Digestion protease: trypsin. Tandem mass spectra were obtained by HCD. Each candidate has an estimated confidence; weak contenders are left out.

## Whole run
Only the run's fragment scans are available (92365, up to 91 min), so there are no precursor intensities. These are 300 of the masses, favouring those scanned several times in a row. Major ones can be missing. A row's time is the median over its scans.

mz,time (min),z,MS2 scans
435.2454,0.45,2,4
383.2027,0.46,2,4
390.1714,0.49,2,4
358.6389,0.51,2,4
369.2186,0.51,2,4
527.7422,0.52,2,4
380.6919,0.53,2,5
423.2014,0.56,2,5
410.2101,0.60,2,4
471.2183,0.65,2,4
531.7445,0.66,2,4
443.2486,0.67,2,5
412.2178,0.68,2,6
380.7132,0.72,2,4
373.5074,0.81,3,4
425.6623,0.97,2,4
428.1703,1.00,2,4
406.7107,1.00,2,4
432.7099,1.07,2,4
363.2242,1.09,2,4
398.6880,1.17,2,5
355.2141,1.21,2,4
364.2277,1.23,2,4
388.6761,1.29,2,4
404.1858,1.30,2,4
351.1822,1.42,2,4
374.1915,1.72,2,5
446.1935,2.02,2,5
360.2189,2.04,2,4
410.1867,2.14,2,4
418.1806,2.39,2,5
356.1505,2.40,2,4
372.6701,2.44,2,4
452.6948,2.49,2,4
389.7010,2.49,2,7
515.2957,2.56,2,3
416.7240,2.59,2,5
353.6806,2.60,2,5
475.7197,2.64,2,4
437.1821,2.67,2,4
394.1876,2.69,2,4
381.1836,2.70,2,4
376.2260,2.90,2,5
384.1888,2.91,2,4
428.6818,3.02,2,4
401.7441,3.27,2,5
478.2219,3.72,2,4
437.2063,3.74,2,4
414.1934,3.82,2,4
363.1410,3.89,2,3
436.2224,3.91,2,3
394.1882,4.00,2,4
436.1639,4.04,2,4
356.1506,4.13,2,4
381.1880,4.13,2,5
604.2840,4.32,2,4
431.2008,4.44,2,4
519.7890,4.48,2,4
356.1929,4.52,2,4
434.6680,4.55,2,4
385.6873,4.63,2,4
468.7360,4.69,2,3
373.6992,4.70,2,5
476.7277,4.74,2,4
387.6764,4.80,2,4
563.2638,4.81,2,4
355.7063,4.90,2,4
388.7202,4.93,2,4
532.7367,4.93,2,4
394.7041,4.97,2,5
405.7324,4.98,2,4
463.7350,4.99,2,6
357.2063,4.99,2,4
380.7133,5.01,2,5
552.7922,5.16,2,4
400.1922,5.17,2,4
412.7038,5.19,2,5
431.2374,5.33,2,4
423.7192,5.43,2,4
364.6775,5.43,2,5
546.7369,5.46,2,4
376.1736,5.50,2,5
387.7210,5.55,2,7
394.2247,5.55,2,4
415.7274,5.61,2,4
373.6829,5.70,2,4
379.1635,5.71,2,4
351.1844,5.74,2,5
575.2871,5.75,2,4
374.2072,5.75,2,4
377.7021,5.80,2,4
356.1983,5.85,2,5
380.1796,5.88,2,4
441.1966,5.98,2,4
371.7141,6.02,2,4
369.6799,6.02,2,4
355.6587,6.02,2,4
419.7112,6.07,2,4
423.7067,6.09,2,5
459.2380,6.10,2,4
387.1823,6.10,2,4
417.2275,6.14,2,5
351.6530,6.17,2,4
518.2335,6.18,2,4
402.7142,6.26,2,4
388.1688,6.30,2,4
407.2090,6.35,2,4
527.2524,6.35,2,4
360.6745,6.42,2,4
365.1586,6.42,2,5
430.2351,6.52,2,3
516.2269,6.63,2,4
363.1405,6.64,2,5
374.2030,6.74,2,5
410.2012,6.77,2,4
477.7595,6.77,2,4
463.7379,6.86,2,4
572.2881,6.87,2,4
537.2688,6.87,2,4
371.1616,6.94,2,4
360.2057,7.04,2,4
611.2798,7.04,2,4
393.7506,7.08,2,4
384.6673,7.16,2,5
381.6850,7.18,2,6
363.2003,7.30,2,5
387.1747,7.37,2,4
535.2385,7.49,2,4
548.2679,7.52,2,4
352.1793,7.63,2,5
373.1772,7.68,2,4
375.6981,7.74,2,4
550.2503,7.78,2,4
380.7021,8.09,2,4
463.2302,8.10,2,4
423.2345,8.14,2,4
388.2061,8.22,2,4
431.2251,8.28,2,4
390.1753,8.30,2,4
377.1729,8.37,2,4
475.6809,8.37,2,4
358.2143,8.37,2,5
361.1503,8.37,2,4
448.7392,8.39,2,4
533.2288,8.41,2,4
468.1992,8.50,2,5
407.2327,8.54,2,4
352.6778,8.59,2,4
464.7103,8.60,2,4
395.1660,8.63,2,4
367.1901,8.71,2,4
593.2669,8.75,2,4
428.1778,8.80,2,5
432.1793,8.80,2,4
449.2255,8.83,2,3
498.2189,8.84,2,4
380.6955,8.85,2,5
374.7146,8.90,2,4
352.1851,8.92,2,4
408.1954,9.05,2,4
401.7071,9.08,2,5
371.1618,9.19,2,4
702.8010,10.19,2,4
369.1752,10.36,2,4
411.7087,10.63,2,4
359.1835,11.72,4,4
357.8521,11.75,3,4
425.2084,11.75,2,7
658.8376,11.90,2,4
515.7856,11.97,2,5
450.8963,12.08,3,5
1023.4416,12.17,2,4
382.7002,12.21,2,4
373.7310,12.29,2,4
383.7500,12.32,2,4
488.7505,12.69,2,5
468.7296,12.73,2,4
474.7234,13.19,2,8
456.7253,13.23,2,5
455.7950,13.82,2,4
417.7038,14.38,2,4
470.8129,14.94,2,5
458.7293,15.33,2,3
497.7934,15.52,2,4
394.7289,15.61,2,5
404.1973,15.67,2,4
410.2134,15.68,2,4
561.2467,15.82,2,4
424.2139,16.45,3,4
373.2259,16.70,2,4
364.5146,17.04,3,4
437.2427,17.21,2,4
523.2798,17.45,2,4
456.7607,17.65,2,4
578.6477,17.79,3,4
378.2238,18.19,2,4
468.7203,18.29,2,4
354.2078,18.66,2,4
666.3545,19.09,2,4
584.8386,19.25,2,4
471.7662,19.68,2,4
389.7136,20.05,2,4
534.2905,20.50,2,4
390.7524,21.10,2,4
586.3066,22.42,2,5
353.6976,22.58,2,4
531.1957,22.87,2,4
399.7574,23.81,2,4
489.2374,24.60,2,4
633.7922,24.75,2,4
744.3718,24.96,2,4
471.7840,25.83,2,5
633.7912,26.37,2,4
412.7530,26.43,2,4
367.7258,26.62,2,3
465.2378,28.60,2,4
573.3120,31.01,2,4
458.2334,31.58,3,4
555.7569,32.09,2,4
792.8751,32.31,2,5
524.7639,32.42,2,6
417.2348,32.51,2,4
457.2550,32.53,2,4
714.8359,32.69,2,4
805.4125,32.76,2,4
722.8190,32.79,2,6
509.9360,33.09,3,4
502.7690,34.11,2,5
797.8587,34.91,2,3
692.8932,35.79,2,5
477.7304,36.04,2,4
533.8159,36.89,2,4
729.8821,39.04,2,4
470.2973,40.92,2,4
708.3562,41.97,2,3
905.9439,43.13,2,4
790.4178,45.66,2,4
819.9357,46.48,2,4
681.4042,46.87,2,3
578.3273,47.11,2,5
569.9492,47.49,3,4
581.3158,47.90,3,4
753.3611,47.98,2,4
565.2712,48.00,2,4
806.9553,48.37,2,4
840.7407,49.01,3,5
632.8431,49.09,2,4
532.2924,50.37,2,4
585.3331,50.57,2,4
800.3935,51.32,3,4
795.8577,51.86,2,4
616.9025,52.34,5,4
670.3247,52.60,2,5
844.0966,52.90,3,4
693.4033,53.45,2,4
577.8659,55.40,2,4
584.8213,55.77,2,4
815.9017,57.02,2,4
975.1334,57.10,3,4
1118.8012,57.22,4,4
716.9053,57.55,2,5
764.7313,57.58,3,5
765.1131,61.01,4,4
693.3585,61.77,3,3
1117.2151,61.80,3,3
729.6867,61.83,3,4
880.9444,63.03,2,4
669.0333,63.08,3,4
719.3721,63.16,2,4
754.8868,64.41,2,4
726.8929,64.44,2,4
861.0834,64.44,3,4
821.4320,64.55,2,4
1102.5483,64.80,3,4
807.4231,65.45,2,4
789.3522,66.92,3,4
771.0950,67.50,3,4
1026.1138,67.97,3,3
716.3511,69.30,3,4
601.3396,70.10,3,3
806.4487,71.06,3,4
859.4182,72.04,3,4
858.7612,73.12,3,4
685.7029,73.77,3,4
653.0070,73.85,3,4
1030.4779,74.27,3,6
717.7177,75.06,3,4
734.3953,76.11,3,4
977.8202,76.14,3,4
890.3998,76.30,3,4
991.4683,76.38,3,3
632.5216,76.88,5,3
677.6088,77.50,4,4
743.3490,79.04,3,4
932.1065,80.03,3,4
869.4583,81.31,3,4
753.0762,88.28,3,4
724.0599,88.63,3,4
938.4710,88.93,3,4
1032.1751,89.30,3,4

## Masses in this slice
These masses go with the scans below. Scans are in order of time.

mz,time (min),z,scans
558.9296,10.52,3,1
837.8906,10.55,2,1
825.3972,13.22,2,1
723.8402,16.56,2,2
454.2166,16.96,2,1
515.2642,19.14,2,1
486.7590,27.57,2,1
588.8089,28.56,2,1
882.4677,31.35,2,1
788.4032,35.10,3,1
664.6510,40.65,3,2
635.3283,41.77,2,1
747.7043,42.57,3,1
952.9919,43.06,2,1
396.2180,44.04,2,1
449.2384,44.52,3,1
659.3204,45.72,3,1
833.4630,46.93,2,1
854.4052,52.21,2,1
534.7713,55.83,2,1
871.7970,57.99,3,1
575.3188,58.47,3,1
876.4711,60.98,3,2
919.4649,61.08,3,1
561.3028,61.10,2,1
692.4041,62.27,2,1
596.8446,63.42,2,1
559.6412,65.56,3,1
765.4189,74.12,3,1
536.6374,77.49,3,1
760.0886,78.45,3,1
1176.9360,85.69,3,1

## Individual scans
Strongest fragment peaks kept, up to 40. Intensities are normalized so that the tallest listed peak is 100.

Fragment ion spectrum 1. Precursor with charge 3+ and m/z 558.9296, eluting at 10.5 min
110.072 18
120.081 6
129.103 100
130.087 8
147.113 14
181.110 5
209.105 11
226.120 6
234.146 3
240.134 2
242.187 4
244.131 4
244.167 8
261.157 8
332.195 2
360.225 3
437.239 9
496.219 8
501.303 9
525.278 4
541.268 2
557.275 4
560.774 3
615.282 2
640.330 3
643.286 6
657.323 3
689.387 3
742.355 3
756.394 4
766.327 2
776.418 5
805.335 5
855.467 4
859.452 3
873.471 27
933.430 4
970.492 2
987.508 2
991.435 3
Peak assignments: y1-H2O (129.103), Imm-H (110.072), y1 (147.113), b2 (209.105), y2 (261.157), y1-NH3 (130.087), b5 (496.219), Imm-F (120.081), b6 (643.286), y7 (805.335), a2 (181.110), y8 (933.430), y2-NH3 (244.131), b7 (742.355), y3 (332.195)
Hits:
- HATGEFVKDENDANK 99%
Apparently also in the isolation window: KQDEGVVVNK [z=2] - y3 (360.225), b6 (657.323), b7 (756.394), y8 (859.452)

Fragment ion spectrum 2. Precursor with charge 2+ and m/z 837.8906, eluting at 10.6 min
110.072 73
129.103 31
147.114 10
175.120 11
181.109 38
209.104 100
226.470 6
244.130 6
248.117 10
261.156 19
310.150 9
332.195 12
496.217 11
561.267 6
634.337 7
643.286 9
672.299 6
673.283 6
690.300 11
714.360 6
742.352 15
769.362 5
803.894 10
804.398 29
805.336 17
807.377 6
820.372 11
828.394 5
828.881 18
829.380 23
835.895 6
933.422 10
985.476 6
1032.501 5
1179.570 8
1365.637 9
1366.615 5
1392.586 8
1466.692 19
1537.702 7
The same neutral mass as scan 1, at another charge and at about the same time. Shared peaks include scan 1's b5, b6, b7, y1, y2, y3, y7 and y8.
Peak assignments: b2 (209.104), Imm-H (110.072), a2 (181.109), y1-H2O (129.103), precursor-NH3²⁺ (829.380), y13 (1466.692), y2 (261.156), precursor-H2O²⁺ (828.881), y7 (805.336), b7 (742.352), y3 (332.195), y6 (690.300), b5 (496.217), y8 (933.422), y1 (147.114), b6 (643.286), b3 (310.150), y12 (1365.637), y10 (1179.570), y14 (1537.702), y5 (561.267), b12²⁺ (672.299), a7 (714.360), y6-NH3 (673.283), b9 (985.476), y2-NH3 (244.130), y9 (1032.501), y14²⁺ (769.362)
Hits:
- HATGEFVKDENDANK 99%

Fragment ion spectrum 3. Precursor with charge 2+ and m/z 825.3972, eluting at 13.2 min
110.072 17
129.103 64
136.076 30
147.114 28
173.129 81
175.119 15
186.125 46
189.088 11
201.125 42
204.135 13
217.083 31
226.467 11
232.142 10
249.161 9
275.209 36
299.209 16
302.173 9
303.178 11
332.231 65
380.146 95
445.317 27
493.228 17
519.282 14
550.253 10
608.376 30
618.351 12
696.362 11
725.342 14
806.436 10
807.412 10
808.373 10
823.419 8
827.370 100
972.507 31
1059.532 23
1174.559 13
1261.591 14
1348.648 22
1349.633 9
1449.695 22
Peak assignments: a2 (173.129), y1-H2O (129.103), b2 (201.125), y2 (275.209), y8 (972.507), y1 (147.114), y9 (1059.532), y13 (1449.695), y12 (1348.648), y11 (1261.591), y13²⁺ (725.342), y4 (519.282), y10 (1174.559), y5 (618.351), b3 (302.173)
Hits:
- TVTSSDSPQEVEDKK 99%

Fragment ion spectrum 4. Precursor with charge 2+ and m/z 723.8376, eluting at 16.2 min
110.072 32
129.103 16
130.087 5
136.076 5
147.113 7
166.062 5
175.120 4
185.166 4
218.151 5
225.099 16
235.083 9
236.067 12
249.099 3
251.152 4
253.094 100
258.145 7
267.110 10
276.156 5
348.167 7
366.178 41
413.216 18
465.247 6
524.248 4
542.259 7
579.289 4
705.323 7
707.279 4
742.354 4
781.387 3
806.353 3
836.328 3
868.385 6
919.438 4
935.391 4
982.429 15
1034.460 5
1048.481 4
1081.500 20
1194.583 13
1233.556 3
Peak assignments: b2 (253.094), b3 (366.178), Imm-H (110.072), y8 (1081.500), y3 (413.216), a2 (225.099), y1-H2O (129.103), y7 (982.429), y9 (1194.583), int. EH (267.110), b2-H2O (235.083), b3-H2O (348.167), y1 (147.113), y5 (705.323), y4 (542.259), y2-H2O (258.145), b4 (465.247), y6 (868.385), y2 (276.156), Imm-Y (136.076), y1-NH3 (130.087), b8 (1034.460), b6 (742.354), int. HL (251.152), y4-H2O (524.248), b5 (579.289), int. EH-H2O (249.099)
Hits:
- DHLVNYYEHEK 99%

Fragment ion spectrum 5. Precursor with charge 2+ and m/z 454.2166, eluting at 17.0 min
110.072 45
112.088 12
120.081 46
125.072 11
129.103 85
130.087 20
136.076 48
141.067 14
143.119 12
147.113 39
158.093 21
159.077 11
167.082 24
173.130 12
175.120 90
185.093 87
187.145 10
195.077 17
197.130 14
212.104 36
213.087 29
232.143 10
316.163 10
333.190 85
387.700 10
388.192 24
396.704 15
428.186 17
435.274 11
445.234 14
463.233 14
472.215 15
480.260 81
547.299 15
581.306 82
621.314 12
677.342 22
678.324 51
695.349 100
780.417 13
Peak assignments: y6 (695.349), y1 (175.120), a2 (185.093), y3 (333.190), y5 (581.306), y4 (480.260), y6-NH3 (678.324), Imm-F (120.081), int. PN (212.104), b2 (213.087), y7-NH3²⁺ (388.192), y6-H2O (677.342), y1-NH3 (158.093), b2-H2O (195.077), y7²⁺ (396.704), y4-NH3 (463.233), int. GT-H2O (141.067), Imm-R-NH3 (112.088), int. GT (159.077), y7-H2O²⁺ (387.700), y3-NH3 (316.163)
Hits:
- DPNTFGTR 99%

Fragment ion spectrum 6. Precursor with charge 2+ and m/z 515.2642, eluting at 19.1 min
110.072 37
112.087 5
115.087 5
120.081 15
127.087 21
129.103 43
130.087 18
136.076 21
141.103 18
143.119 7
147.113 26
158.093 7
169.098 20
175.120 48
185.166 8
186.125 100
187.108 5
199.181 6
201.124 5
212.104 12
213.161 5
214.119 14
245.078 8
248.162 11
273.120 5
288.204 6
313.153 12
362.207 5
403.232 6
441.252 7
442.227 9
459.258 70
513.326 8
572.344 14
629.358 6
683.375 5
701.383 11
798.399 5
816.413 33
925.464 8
Peak assignments: a2 (186.125), y4 (459.258), y1-H2O (129.103), y7 (816.413), y1 (147.113), y1-NH3 (130.087), y5 (572.344), b2 (214.119), int. PNT (313.153), int. PN (212.104), y2 (248.162), y6 (701.383), y4-NH3 (442.227), int. DE (245.078), y4-H2O (441.252), y3 (362.207), y6-H2O (683.375), y7-H2O (798.399)
Hits:
- NVDELPNTK 99%

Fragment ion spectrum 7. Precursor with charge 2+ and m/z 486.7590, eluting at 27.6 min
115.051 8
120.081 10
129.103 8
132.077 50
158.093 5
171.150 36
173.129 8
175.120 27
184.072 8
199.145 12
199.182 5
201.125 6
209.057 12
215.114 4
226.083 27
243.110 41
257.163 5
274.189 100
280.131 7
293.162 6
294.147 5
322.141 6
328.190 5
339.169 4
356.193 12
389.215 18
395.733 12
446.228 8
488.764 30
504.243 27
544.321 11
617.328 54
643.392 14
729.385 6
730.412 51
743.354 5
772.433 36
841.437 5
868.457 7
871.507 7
Peak assignments: y2 (274.189), y5 (617.328), y6 (730.412), b2 (243.110), y1 (175.120), y4 (504.243), b2-NH3 (226.083), y3 (389.215), b3 (356.193), y1-NH3 (158.093), y2-NH3 (257.163), y7-NH3 (841.437), a2 (215.114), b3-NH3 (339.169)
Hits:
- NQLIDDVR 99%

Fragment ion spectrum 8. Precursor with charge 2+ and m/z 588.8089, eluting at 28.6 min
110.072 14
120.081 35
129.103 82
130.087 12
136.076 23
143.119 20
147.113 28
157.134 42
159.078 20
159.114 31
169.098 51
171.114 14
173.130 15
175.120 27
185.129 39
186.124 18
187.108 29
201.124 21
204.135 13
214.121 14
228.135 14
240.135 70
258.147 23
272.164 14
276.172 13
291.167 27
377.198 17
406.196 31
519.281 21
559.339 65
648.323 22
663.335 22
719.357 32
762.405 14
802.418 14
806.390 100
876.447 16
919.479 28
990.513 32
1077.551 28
Peak assignments: y8 (806.390), y1-H2O (129.103), b3-H2O (240.135), b2-H2O (169.098), int. AL-CO (157.134), int. AL (185.129), y7 (719.357), y10 (990.513), y4 (406.196), a2 (159.114), b2 (187.108), y9 (919.479), y1 (147.113), y11 (1077.551), y3 (291.167), b3 (258.147), y6 (648.323), y5 (519.281), int. LS (201.124), int. SA (159.078), y2-H2O (186.124), int. LS-CO (173.130), int. SAL (272.164), y2 (204.135), y1-NH3 (130.087)
Hits:
- VSALSAEIDSGK 99%

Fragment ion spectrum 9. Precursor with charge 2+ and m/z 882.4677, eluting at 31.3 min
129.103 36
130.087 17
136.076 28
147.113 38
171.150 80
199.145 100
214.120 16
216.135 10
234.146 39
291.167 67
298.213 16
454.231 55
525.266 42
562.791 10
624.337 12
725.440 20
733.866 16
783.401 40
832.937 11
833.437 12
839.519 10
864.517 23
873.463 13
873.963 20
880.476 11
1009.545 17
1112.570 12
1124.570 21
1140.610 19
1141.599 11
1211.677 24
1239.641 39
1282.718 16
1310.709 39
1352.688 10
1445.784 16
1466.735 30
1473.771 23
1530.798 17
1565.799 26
Peak assignments: b2 (199.145), a2 (171.150), y3 (291.167), y4 (454.231), y5 (525.266), y14²⁺ (783.401), b12 (1310.709), y2 (234.146), y1 (147.113), y1-H2O (129.103), y13 (1466.735), Imm-Y (136.076), y14 (1565.799), b13 (1473.771), y10 (1124.570), precursor-NH3²⁺ (873.963), b10 (1140.610), y1-NH3 (130.087), y9 (1009.545), b14 (1530.798), b3 (298.213), int. VN (214.120), a12 (1282.718), y13²⁺ (733.866), a13 (1445.784), precursor-H2O²⁺ (873.463), y6 (624.337), y15²⁺ isotope (833.437), y15²⁺ (832.937), y12 (1352.688), y2-H2O (216.135), y10²⁺ (562.791)
Hits:
- VVVNLDDRTQVAYGSK 99%

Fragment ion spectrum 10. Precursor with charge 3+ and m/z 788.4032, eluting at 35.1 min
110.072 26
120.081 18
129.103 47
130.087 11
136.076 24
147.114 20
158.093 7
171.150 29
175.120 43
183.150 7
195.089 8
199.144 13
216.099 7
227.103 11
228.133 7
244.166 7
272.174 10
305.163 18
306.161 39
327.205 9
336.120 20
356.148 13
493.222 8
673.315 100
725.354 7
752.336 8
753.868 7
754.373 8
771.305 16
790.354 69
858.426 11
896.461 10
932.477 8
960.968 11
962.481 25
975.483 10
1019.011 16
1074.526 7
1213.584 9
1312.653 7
Peak assignments: y1 (175.120), y2 (306.161), a2 (171.150), Imm-H (110.072), y8 (962.481), Imm-F (120.081), y19²⁺ (1019.011), b2 (199.144), y18²⁺ (975.483), y16²⁺ (896.461), y10 (1213.584), b3 (327.205), y13²⁺ isotope (754.373), y6 (752.336), y12²⁺ (725.354), y13²⁺ (753.868), y20-NH3²⁺ (1074.526), y11 (1312.653), y1-NH3 (158.093)
Hits:
- VVQSSATLAGHVNHPIFSPDMR 99%

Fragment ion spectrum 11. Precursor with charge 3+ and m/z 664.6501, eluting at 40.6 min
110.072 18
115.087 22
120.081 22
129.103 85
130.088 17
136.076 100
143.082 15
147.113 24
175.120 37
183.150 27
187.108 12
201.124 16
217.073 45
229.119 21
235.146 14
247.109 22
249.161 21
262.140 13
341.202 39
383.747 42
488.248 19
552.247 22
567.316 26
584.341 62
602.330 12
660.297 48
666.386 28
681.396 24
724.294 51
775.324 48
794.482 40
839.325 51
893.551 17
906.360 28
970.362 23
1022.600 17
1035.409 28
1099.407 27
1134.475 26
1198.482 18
Peak assignments: b5 (584.341), y6 (724.294), y7 (839.325), y6-CH4SO (660.297), y7-CH4SO (775.324), b7 (794.482), b6²⁺ (341.202), y1 (175.120), y9-CH4SO (1035.409), y9 (1099.407), y10-CH4SO (1134.475), b5-NH3 (567.316), b6 (681.396), y8 (970.362), y4 (552.247), y4-CH4SO (488.248), y10 (1198.482), b8 (893.551), b9 (1022.600)
Hits:
- IKVENPIVEMDGDEM(+15.99)TR 99%

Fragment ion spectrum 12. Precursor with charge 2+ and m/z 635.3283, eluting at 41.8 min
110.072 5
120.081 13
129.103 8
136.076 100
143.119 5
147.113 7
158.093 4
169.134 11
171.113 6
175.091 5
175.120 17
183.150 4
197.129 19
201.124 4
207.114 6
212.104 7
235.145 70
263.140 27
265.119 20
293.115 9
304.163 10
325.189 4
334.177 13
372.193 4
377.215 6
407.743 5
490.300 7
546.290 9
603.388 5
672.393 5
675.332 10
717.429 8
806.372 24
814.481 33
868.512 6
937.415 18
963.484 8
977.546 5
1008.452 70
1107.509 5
Peak assignments: Imm-Y (136.076), y7 (814.481), a2 (265.119), y1 (175.120), b2 (293.115), y6 (717.429), y4 (490.300), y3 (377.215), y8 (977.546), y5 (603.388), y7²⁺ (407.743), int. PNI (325.189), y1-NH3 (158.093)
Hits:
- EYYPNIITTR 99%
Apparently also in the isolation window: YVAMMELEER [z=2] - b2 (263.140), y2 (304.163), b3 (334.177), y4 (546.290), y5 (675.332), y6 (806.372), y7 (937.415), y8 (1008.452)

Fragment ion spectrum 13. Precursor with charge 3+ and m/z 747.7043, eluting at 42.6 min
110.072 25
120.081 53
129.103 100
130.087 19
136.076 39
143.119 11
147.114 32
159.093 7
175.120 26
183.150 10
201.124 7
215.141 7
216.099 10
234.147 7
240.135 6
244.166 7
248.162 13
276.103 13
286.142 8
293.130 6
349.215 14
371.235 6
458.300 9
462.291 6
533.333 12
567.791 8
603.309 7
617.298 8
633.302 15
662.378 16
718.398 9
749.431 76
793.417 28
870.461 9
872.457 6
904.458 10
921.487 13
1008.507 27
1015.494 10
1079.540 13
Peak assignments: y1-H2O (129.103), Imm-F (120.081), y1 (147.114), y7 (793.417), y9 (1008.507), y1-NH3 (130.087), y6 (662.378), y3 (349.215), y2 (248.162), y8 (921.487), y10 (1079.540), y5 (533.333), y8-NH3 (904.458), b8 (1015.494), b10²⁺ (617.298), y4 (462.291), b3 (371.235)
Hits:
- KLEEKEEEFASQMEALTTK 99%

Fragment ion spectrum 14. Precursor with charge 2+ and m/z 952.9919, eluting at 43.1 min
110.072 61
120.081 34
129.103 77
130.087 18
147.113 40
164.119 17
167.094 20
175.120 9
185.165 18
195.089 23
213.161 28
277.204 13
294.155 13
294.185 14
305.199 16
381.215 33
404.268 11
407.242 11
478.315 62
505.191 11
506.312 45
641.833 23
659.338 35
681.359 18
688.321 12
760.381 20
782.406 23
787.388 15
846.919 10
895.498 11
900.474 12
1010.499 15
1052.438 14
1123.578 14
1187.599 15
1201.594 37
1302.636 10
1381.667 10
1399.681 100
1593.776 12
Peak assignments: y13 (1399.681), y1-H2O (129.103), a5 (478.315), Imm-H (110.072), b5 (506.312), y1 (147.113), Imm-F (120.081), y3 (381.215), b2 (213.161), int. GH (195.089), y8 (782.406), int. GH-CO (167.094), y1-NH3 (130.087), a2 (185.165), y7 (681.359), b9 (1010.499), y11 (1187.599), y2 (294.185), b10 (1123.578), int. VGH (294.155), y15 (1593.776), int. PDYE (505.191), y9 (895.498), int. LVGH (407.242), y13-H2O (1381.667), y16²⁺ (846.919), y12 (1302.636)
Hits:
- VLVGHPDYEITGGSVSFK 99%

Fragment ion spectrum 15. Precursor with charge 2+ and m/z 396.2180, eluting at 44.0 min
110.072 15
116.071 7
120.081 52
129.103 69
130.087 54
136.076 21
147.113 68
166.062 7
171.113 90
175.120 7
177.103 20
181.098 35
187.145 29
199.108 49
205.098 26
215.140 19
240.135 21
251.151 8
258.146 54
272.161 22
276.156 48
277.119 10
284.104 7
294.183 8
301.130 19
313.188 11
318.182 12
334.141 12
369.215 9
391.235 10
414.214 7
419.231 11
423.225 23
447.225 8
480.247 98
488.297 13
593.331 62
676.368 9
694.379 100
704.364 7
Peak assignments: y1-H2O (129.103), y1 (147.113), y1-NH3 (130.087), y2-H2O (258.146), Imm-F (120.081), y2 (276.156), a2 (187.145), y3 (423.225), b3 (272.161), b2 (215.140), b4 (369.215)
Hits:
- TLGPFEK 75%

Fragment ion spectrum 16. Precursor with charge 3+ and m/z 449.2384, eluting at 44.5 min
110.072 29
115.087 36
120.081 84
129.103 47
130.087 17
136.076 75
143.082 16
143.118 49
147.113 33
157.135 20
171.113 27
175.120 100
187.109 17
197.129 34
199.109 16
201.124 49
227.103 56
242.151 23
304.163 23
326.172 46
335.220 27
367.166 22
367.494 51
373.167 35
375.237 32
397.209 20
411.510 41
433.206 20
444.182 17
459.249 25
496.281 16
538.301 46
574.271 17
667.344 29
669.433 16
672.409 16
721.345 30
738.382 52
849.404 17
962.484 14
Peak assignments: y1 (175.120), Imm-F (120.081), a2 (115.087), y5 (721.345), Imm-H (110.072), y3 (459.249), y6 (849.404), y4 (574.271), b2 (143.082), y7 (962.484)
Hits:
- AAIQLQFDFHR 99%

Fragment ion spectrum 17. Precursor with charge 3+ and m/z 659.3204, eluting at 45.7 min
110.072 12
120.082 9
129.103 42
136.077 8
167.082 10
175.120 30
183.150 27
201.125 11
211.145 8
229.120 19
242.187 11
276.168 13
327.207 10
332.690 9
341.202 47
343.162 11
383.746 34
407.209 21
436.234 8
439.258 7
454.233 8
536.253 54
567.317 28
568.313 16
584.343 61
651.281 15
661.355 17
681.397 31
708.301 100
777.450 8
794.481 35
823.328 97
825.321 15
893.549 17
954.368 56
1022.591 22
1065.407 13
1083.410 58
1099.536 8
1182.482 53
Compared with scan 11, this peptide measures about 15.99 Da lighter. Shared peaks include scan 11's b5, b6, b6²⁺, b7, b8, b9 and y1. Shifted by that mass: that scan's y4 to 536.253, y6 to 708.301, y7 to 823.328, y8 to 954.368, y9 to 1083.410.
Peak assignments: y6 (708.301), y7 (823.328), b5 (584.343), y9 (1083.410), y8 (954.368), y4 (536.253), y10 (1182.482), b6²⁺ (341.202), b7 (794.481), b6 (681.397), y1 (175.120), b5-NH3 (567.317), int. PI-CO (183.150), b9 (1022.591), y3 (407.209), int. VE (229.120), b8 (893.549), b10-H2O²⁺ (568.313), y5 (651.281), y9-H2O (1065.407), y2 (276.168), int. VE-CO (201.125), int. VEN (343.162), b2 (242.187), b6-NH3²⁺ (332.690), b7-NH3 (777.450), int. PI (211.145), int. ENPI (454.233), int. PIVE (439.258)
Hits:
- IKVENPIVEMDGDEMTR 98%

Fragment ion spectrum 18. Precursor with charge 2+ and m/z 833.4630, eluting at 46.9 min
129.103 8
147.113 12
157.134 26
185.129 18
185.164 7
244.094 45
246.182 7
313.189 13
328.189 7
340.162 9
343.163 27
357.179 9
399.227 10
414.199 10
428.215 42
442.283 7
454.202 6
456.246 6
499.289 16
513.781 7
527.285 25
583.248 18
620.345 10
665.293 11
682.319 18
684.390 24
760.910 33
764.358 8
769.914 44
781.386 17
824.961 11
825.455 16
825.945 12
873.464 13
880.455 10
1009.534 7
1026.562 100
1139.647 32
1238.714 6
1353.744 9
Peak assignments: y9 (1026.562), int. QD (244.094), b4 (428.215), y10 (1139.647), int. QDV (343.163), a2 (157.134), b5 (527.285), b2 (185.129), int. PNQNEV (682.319), int. PNQNE (583.248), a5 (499.289), b3 (313.189), y1 (147.113), y7-H2O²⁺ (399.227), int. IQD (357.179), int. PNQ (340.162), y12 (1353.744), y1-H2O (129.103), y2 (246.182), y9-NH3 (1009.534), y9²⁺ (513.781), int. DVL (328.189), y11 (1238.714), int. IQDV (456.246)
Hits:
- AIQDVLPNQNEVVVK 99%

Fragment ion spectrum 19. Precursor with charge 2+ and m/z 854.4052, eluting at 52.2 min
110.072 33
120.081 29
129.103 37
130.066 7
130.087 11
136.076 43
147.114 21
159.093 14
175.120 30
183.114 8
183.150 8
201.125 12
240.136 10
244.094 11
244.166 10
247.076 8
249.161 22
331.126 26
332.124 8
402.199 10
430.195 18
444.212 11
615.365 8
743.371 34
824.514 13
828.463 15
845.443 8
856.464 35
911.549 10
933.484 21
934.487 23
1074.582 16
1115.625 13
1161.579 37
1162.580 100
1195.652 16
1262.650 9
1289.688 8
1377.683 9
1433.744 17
Peak assignments: none
Hits: no peptide assigned

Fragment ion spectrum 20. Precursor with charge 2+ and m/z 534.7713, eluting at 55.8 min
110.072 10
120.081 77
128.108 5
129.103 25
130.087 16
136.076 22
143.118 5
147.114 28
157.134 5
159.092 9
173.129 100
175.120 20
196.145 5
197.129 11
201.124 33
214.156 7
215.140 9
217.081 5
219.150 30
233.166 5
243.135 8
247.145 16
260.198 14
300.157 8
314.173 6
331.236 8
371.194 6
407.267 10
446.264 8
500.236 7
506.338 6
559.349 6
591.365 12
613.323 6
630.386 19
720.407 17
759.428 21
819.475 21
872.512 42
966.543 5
Peak assignments: Imm-F (120.081), y1 (147.114), y1-H2O (129.103), y1-NH3 (130.087), y2 (260.198), y3 (407.267), y4 (506.338)
Hits:
- DGNFEVFLK 85%

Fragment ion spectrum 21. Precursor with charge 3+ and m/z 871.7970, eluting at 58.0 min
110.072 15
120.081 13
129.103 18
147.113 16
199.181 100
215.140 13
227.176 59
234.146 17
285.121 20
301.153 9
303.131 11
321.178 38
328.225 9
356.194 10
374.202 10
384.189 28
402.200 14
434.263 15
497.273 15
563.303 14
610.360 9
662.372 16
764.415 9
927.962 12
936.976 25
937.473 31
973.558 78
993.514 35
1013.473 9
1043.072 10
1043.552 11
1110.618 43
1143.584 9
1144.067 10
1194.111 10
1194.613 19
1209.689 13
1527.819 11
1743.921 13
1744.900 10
Peak assignments: a2 (199.181), y9 (973.558), b2 (227.176), y10 (1110.618), y3 (321.178), y18²⁺ (993.514), y17²⁺ isotope (937.473), y17²⁺ (936.976), y23²⁺ isotope (1194.613), y1-H2O (129.103), y2 (234.146), y6 (662.372), y1 (147.113), y4 (434.263), Imm-H (110.072), y5 (563.303), int. LT (215.140), y11 (1209.689), Imm-F (120.081), y17-H2O²⁺ (927.962), int. TGGS (303.131), y14 (1527.819), y23²⁺ (1194.111), int. GGSV (301.153), y14²⁺ (764.415), b3 (328.225), b12 (1143.584), b7-H2O (610.360)
Hits:
- ILTGGSVIESEGNFVHPTIVEISSK 99%

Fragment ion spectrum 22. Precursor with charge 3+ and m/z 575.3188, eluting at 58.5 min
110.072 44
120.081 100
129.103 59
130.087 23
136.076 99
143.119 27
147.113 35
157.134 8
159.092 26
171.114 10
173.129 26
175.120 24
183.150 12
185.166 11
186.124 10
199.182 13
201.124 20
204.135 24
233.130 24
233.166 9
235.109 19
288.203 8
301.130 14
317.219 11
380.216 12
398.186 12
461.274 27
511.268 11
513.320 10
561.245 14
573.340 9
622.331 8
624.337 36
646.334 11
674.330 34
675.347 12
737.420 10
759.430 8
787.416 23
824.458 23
Peak assignments: Imm-Y (136.076), y1-H2O (129.103), Imm-H (110.072), y6 (624.337), y1 (147.113), b5 (674.330), y5 (461.274), int. LG-CO (143.119), int. IS-CO (173.129), y2 (204.135), y1-NH3 (130.087), b6 (787.416), y8 (824.458), int. IS (201.124), int. YH (301.130), int. PYHY (561.245), int. PYH (398.186), a2 (183.150), y3 (317.219), b4 (511.268), a5 (646.334), y2-H2O (186.124), y7 (737.420), int. LG (171.114)
Hits:
- IPYHYLISLYGSLGK 99%

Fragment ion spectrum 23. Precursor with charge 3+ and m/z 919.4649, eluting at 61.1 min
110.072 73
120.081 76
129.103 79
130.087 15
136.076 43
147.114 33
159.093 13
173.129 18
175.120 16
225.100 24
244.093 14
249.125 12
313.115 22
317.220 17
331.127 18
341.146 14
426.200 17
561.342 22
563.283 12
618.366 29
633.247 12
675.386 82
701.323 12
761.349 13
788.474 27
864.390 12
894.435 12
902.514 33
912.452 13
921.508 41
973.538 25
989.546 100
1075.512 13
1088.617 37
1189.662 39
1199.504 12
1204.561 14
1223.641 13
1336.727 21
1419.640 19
Peak assignments: y10 (989.546), y7 (675.386), y1-H2O (129.103), Imm-F (120.081), Imm-Y (136.076), y12 (1189.662), y11 (1088.617), y9 (902.514), y1 (147.114), y6 (618.366), y8 (788.474), y5 (561.342), b3-H2O (313.115), y13 (1336.727), b13 (1419.640), b3 (331.127), b4-H2O (426.200), y3 (317.220), y1-NH3 (130.087), b2 (244.093), b10 (1204.561), int. PQD (341.146), b8 (912.452), b9 (1075.512), b8-H2O (894.435), int. TF (249.125), b13-H2O²⁺ (701.323)
Hits:
- ENSLKPQDYEGGTFTVSNLGGPFGIK with an M+1 precursor 90%

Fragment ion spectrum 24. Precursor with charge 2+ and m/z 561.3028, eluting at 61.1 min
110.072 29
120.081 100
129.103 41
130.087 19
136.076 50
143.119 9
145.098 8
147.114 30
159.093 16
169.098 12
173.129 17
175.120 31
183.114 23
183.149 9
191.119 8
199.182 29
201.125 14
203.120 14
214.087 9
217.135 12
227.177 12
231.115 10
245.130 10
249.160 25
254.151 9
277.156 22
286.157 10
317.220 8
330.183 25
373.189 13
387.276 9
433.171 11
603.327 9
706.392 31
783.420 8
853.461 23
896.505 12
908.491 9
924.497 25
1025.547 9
Peak assignments: Imm-F (120.081), y1-H2O (129.103), y1 (147.114), y1-NH3 (130.087), Imm-W (159.093), int. VSW (373.189), y7 (908.491)
Hits:
- GGVSWVEFLK 60%

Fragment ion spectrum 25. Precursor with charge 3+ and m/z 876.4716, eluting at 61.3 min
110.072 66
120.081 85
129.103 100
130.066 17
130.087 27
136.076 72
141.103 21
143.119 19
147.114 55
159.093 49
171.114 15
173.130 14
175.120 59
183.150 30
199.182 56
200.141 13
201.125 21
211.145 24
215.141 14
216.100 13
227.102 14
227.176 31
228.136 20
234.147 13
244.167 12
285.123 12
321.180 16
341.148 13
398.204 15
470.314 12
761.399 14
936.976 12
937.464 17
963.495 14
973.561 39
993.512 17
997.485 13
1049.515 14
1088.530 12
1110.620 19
Peak assignments: none
Hits: unassigned

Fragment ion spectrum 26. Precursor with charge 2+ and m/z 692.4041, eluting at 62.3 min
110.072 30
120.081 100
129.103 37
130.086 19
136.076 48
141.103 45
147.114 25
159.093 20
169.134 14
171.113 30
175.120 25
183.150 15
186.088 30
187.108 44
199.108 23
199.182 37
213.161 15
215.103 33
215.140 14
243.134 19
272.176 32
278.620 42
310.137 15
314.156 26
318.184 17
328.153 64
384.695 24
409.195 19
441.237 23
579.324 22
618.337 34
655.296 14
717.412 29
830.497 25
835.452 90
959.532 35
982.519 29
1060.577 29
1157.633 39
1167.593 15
Peak assignments: Imm-F (120.081), int. PTE (328.153), y10 (1157.633), a2 (199.182), y8 (959.532), y5 (618.337), y2 (272.176), y6 (717.412), y9 (1060.577), y7 (830.497), y1 (175.120), int. IPTE (441.237), y10²⁺ (579.324)
Hits:
- LIPTELVQAFPR 99%

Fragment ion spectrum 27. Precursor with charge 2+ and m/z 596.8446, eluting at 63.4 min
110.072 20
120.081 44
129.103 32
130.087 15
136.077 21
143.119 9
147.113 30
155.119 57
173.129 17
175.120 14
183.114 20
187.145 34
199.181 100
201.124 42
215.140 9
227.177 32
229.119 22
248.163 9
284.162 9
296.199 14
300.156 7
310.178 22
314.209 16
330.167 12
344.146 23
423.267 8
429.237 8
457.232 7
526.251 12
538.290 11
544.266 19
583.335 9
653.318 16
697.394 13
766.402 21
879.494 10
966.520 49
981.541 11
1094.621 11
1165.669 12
Peak assignments: a2 (199.181), y8 (966.520), int. LS (201.124), b2 (227.177), y1-H2O (129.103), y1 (147.113), int. IDD (344.146), int. ID (229.119), y2 (310.178), y6 (766.402), Imm-Y (136.077), int. LS-H2O (183.114), int. LS-CO (173.129), b3 (314.209), y5 (653.318), y1-NH3 (130.087), b3-H2O (296.199), y4 (538.290), y7 (879.494), int. SLID (429.237), y3 (423.267), int. LIDD (457.232)
Hits:
- LLSLIDDIYK 99%

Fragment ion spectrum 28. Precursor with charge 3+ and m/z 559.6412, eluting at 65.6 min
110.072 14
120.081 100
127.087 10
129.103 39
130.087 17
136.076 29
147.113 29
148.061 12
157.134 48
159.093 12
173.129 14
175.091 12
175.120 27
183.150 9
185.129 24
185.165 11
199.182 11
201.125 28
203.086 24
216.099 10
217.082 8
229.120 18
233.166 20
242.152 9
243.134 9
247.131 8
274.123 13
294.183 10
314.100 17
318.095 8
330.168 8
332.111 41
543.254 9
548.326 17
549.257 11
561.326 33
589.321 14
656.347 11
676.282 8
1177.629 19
Peak assignments: a2 (157.134), y1-H2O (129.103), y1 (147.113), Imm-Y (136.076), b2 (185.129), y9 (1177.629), y1-NH3 (130.087), y9²⁺ (589.321), int. AMA (274.123), Imm-W (159.093)
Hits:
- LAMAIPDKWIDYLK 60%

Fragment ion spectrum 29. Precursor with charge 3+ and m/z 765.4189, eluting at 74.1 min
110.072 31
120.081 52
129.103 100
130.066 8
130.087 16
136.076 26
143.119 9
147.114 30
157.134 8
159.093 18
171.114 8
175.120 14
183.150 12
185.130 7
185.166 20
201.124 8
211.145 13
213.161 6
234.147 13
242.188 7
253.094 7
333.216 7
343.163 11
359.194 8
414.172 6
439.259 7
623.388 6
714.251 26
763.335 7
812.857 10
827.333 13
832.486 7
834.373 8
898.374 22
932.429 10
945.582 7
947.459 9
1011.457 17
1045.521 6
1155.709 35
Peak assignments: y1-H2O (129.103), y11 (1155.709), Imm-H (110.072), y1 (147.114), b6 (714.251), b8 (898.374), b9 (1011.457), y1-NH3 (130.087), y2 (234.147), b7 (827.333), b9-CH4SO (947.459), b8-CH4SO (834.373), int. PLID (439.259), y8 (832.486), b2 (253.094), y3 (333.216), b7-CH4SO (763.335), b7²⁺ (414.172)
Hits:
- HDM(+15.99)DAQIALKPLIDLALSVSK 99%

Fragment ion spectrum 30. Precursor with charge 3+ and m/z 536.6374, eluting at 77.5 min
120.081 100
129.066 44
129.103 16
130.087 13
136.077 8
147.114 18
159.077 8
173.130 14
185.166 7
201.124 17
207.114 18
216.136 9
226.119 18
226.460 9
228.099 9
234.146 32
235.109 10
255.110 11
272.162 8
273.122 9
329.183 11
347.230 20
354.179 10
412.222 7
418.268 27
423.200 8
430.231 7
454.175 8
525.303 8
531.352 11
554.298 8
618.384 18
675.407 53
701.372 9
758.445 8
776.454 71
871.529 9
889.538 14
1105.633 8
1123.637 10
Peak assignments: Imm-F (120.081), y8 (776.454), y7 (675.407), b2 (129.066), y2 (234.146), y4 (418.268), y3 (347.230), y6 (618.384), int. SF-CO (207.114), y1 (147.114), y4-NH3²⁺ (201.124), y1-H2O (129.103), y9 (889.538), y1-NH3 (130.087), int. GSLA (329.183), b4-H2O (255.110), y5 (531.352), int. SF (235.109), b5-H2O (354.179), y11 (1123.637), y2-H2O (216.136), b4 (273.122), y9-H2O (871.529), b7-H2O (554.298), int. TG (159.077), y11-H2O (1105.633), y8-H2O (758.445), int. LTG (272.162)
Hits:
- GAGSVLSFLTGSLALSK 99%

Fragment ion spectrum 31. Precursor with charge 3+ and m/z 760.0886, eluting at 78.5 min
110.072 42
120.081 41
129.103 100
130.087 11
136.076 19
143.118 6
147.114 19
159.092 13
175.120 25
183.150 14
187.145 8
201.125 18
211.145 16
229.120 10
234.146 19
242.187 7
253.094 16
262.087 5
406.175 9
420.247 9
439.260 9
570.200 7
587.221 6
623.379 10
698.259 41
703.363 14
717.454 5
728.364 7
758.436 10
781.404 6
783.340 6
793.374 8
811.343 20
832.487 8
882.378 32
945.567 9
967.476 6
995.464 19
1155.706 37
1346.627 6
Compared with scan 29, the neutral mass is about 15.99 Da lighter. Shared peaks include that scan's b2, y1, y2, y8 and y11. Shifted by that mass, divided by the ion's charge: that scan's b6 to 698.259, b7 to 811.343, b7²⁺ to 406.175, b8 to 882.378, b9 to 995.464.
Peak assignments: y1-H2O (129.103), Imm-H (110.072), b6 (698.259), y11 (1155.706), b8 (882.378), b7 (811.343), y1 (147.114), b9 (995.464), y2 (234.146), int. LS (201.125), b2 (253.094), int. PL (211.145), int. PL-CO (183.150), y1-NH3 (130.087), int. ID (229.120), int. PLIDLA (623.379), y9 (945.567), b7²⁺ (406.175), int. PLID (439.260), y4 (420.247), y8 (832.487), b5 (570.200), int. LK (242.187), a9 (967.476), b14²⁺ (781.404), y7 (717.454)
Hits:
- HDMDAQIALKPLIDLALSVSK 99%

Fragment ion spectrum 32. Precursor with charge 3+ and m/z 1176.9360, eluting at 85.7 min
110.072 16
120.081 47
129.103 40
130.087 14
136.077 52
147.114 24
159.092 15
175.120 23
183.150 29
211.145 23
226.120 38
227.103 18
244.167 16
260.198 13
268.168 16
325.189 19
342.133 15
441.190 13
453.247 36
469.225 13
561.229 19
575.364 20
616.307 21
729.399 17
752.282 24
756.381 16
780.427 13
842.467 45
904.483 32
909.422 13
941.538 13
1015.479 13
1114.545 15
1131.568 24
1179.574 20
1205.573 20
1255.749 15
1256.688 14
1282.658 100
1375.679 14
Peak assignments: y11 (1282.658), Imm-Y (136.077), y7 (842.467), y1-H2O (129.103), int. PQVQ (453.247), y1 (147.114), int. PQVQY (616.307), int. PQV (325.189), int. PQVQYL (729.399), b7 (756.381), y4²⁺ (244.167), b10 (1114.545), int. PED (342.133), y1-NH3 (130.087), b9 (1015.479), y8 (941.538)
Hits:
- ELVDDLAMQVAAYPQVQYLVPEDVPEEIINK 90%

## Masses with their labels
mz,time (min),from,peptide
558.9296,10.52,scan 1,HATGEFVKDENDANK
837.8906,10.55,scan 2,HATGEFVKDENDANK
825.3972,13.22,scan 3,TVTSSDSPQEVEDKK
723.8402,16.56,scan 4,DHLVNYYEHEK
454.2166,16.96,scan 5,DPNTFGTR
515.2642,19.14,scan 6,NVDELPNTK
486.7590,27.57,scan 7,NQLIDDVR
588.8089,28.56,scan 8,VSALSAEIDSGK
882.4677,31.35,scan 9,VVVNLDDRTQVAYGSK
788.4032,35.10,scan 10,VVQSSATLAGHVNHPIFSPDMR
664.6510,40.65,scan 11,IKVENPIVEMDGDEM(+15.99)TR
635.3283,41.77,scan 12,EYYPNIITTR
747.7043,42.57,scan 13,KLEEKEEEFASQMEALTTK
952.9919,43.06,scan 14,VLVGHPDYEITGGSVSFK
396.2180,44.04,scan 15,TLGPFEK (uncertain)
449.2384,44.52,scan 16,AAIQLQFDFHR
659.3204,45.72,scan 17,IKVENPIVEMDGDEMTR
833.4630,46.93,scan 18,AIQDVLPNQNEVVVK
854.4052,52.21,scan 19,no label
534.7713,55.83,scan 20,DGNFEVFLK
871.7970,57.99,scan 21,ILTGGSVIESEGNFVHPTIVEISSK
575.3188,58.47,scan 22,IPYHYLISLYGSLGK
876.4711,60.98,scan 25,no label
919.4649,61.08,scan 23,ENSLKPQDYEGGTFTVSNLGGPFGIK with an M+1 precursor
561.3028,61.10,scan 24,GGVSWVEFLK (uncertain)
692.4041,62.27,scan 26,LIPTELVQAFPR
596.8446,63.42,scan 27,LLSLIDDIYK
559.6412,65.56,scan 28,LAMAIPDKWIDYLK (uncertain)
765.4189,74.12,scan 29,HDM(+15.99)DAQIALKPLIDLALSVSK
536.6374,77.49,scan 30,GAGSVLSFLTGSLALSK
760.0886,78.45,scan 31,HDMDAQIALKPLIDLALSVSK
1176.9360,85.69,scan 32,ELVDDLAMQVAAYPQVQYLVPEDVPEEIINK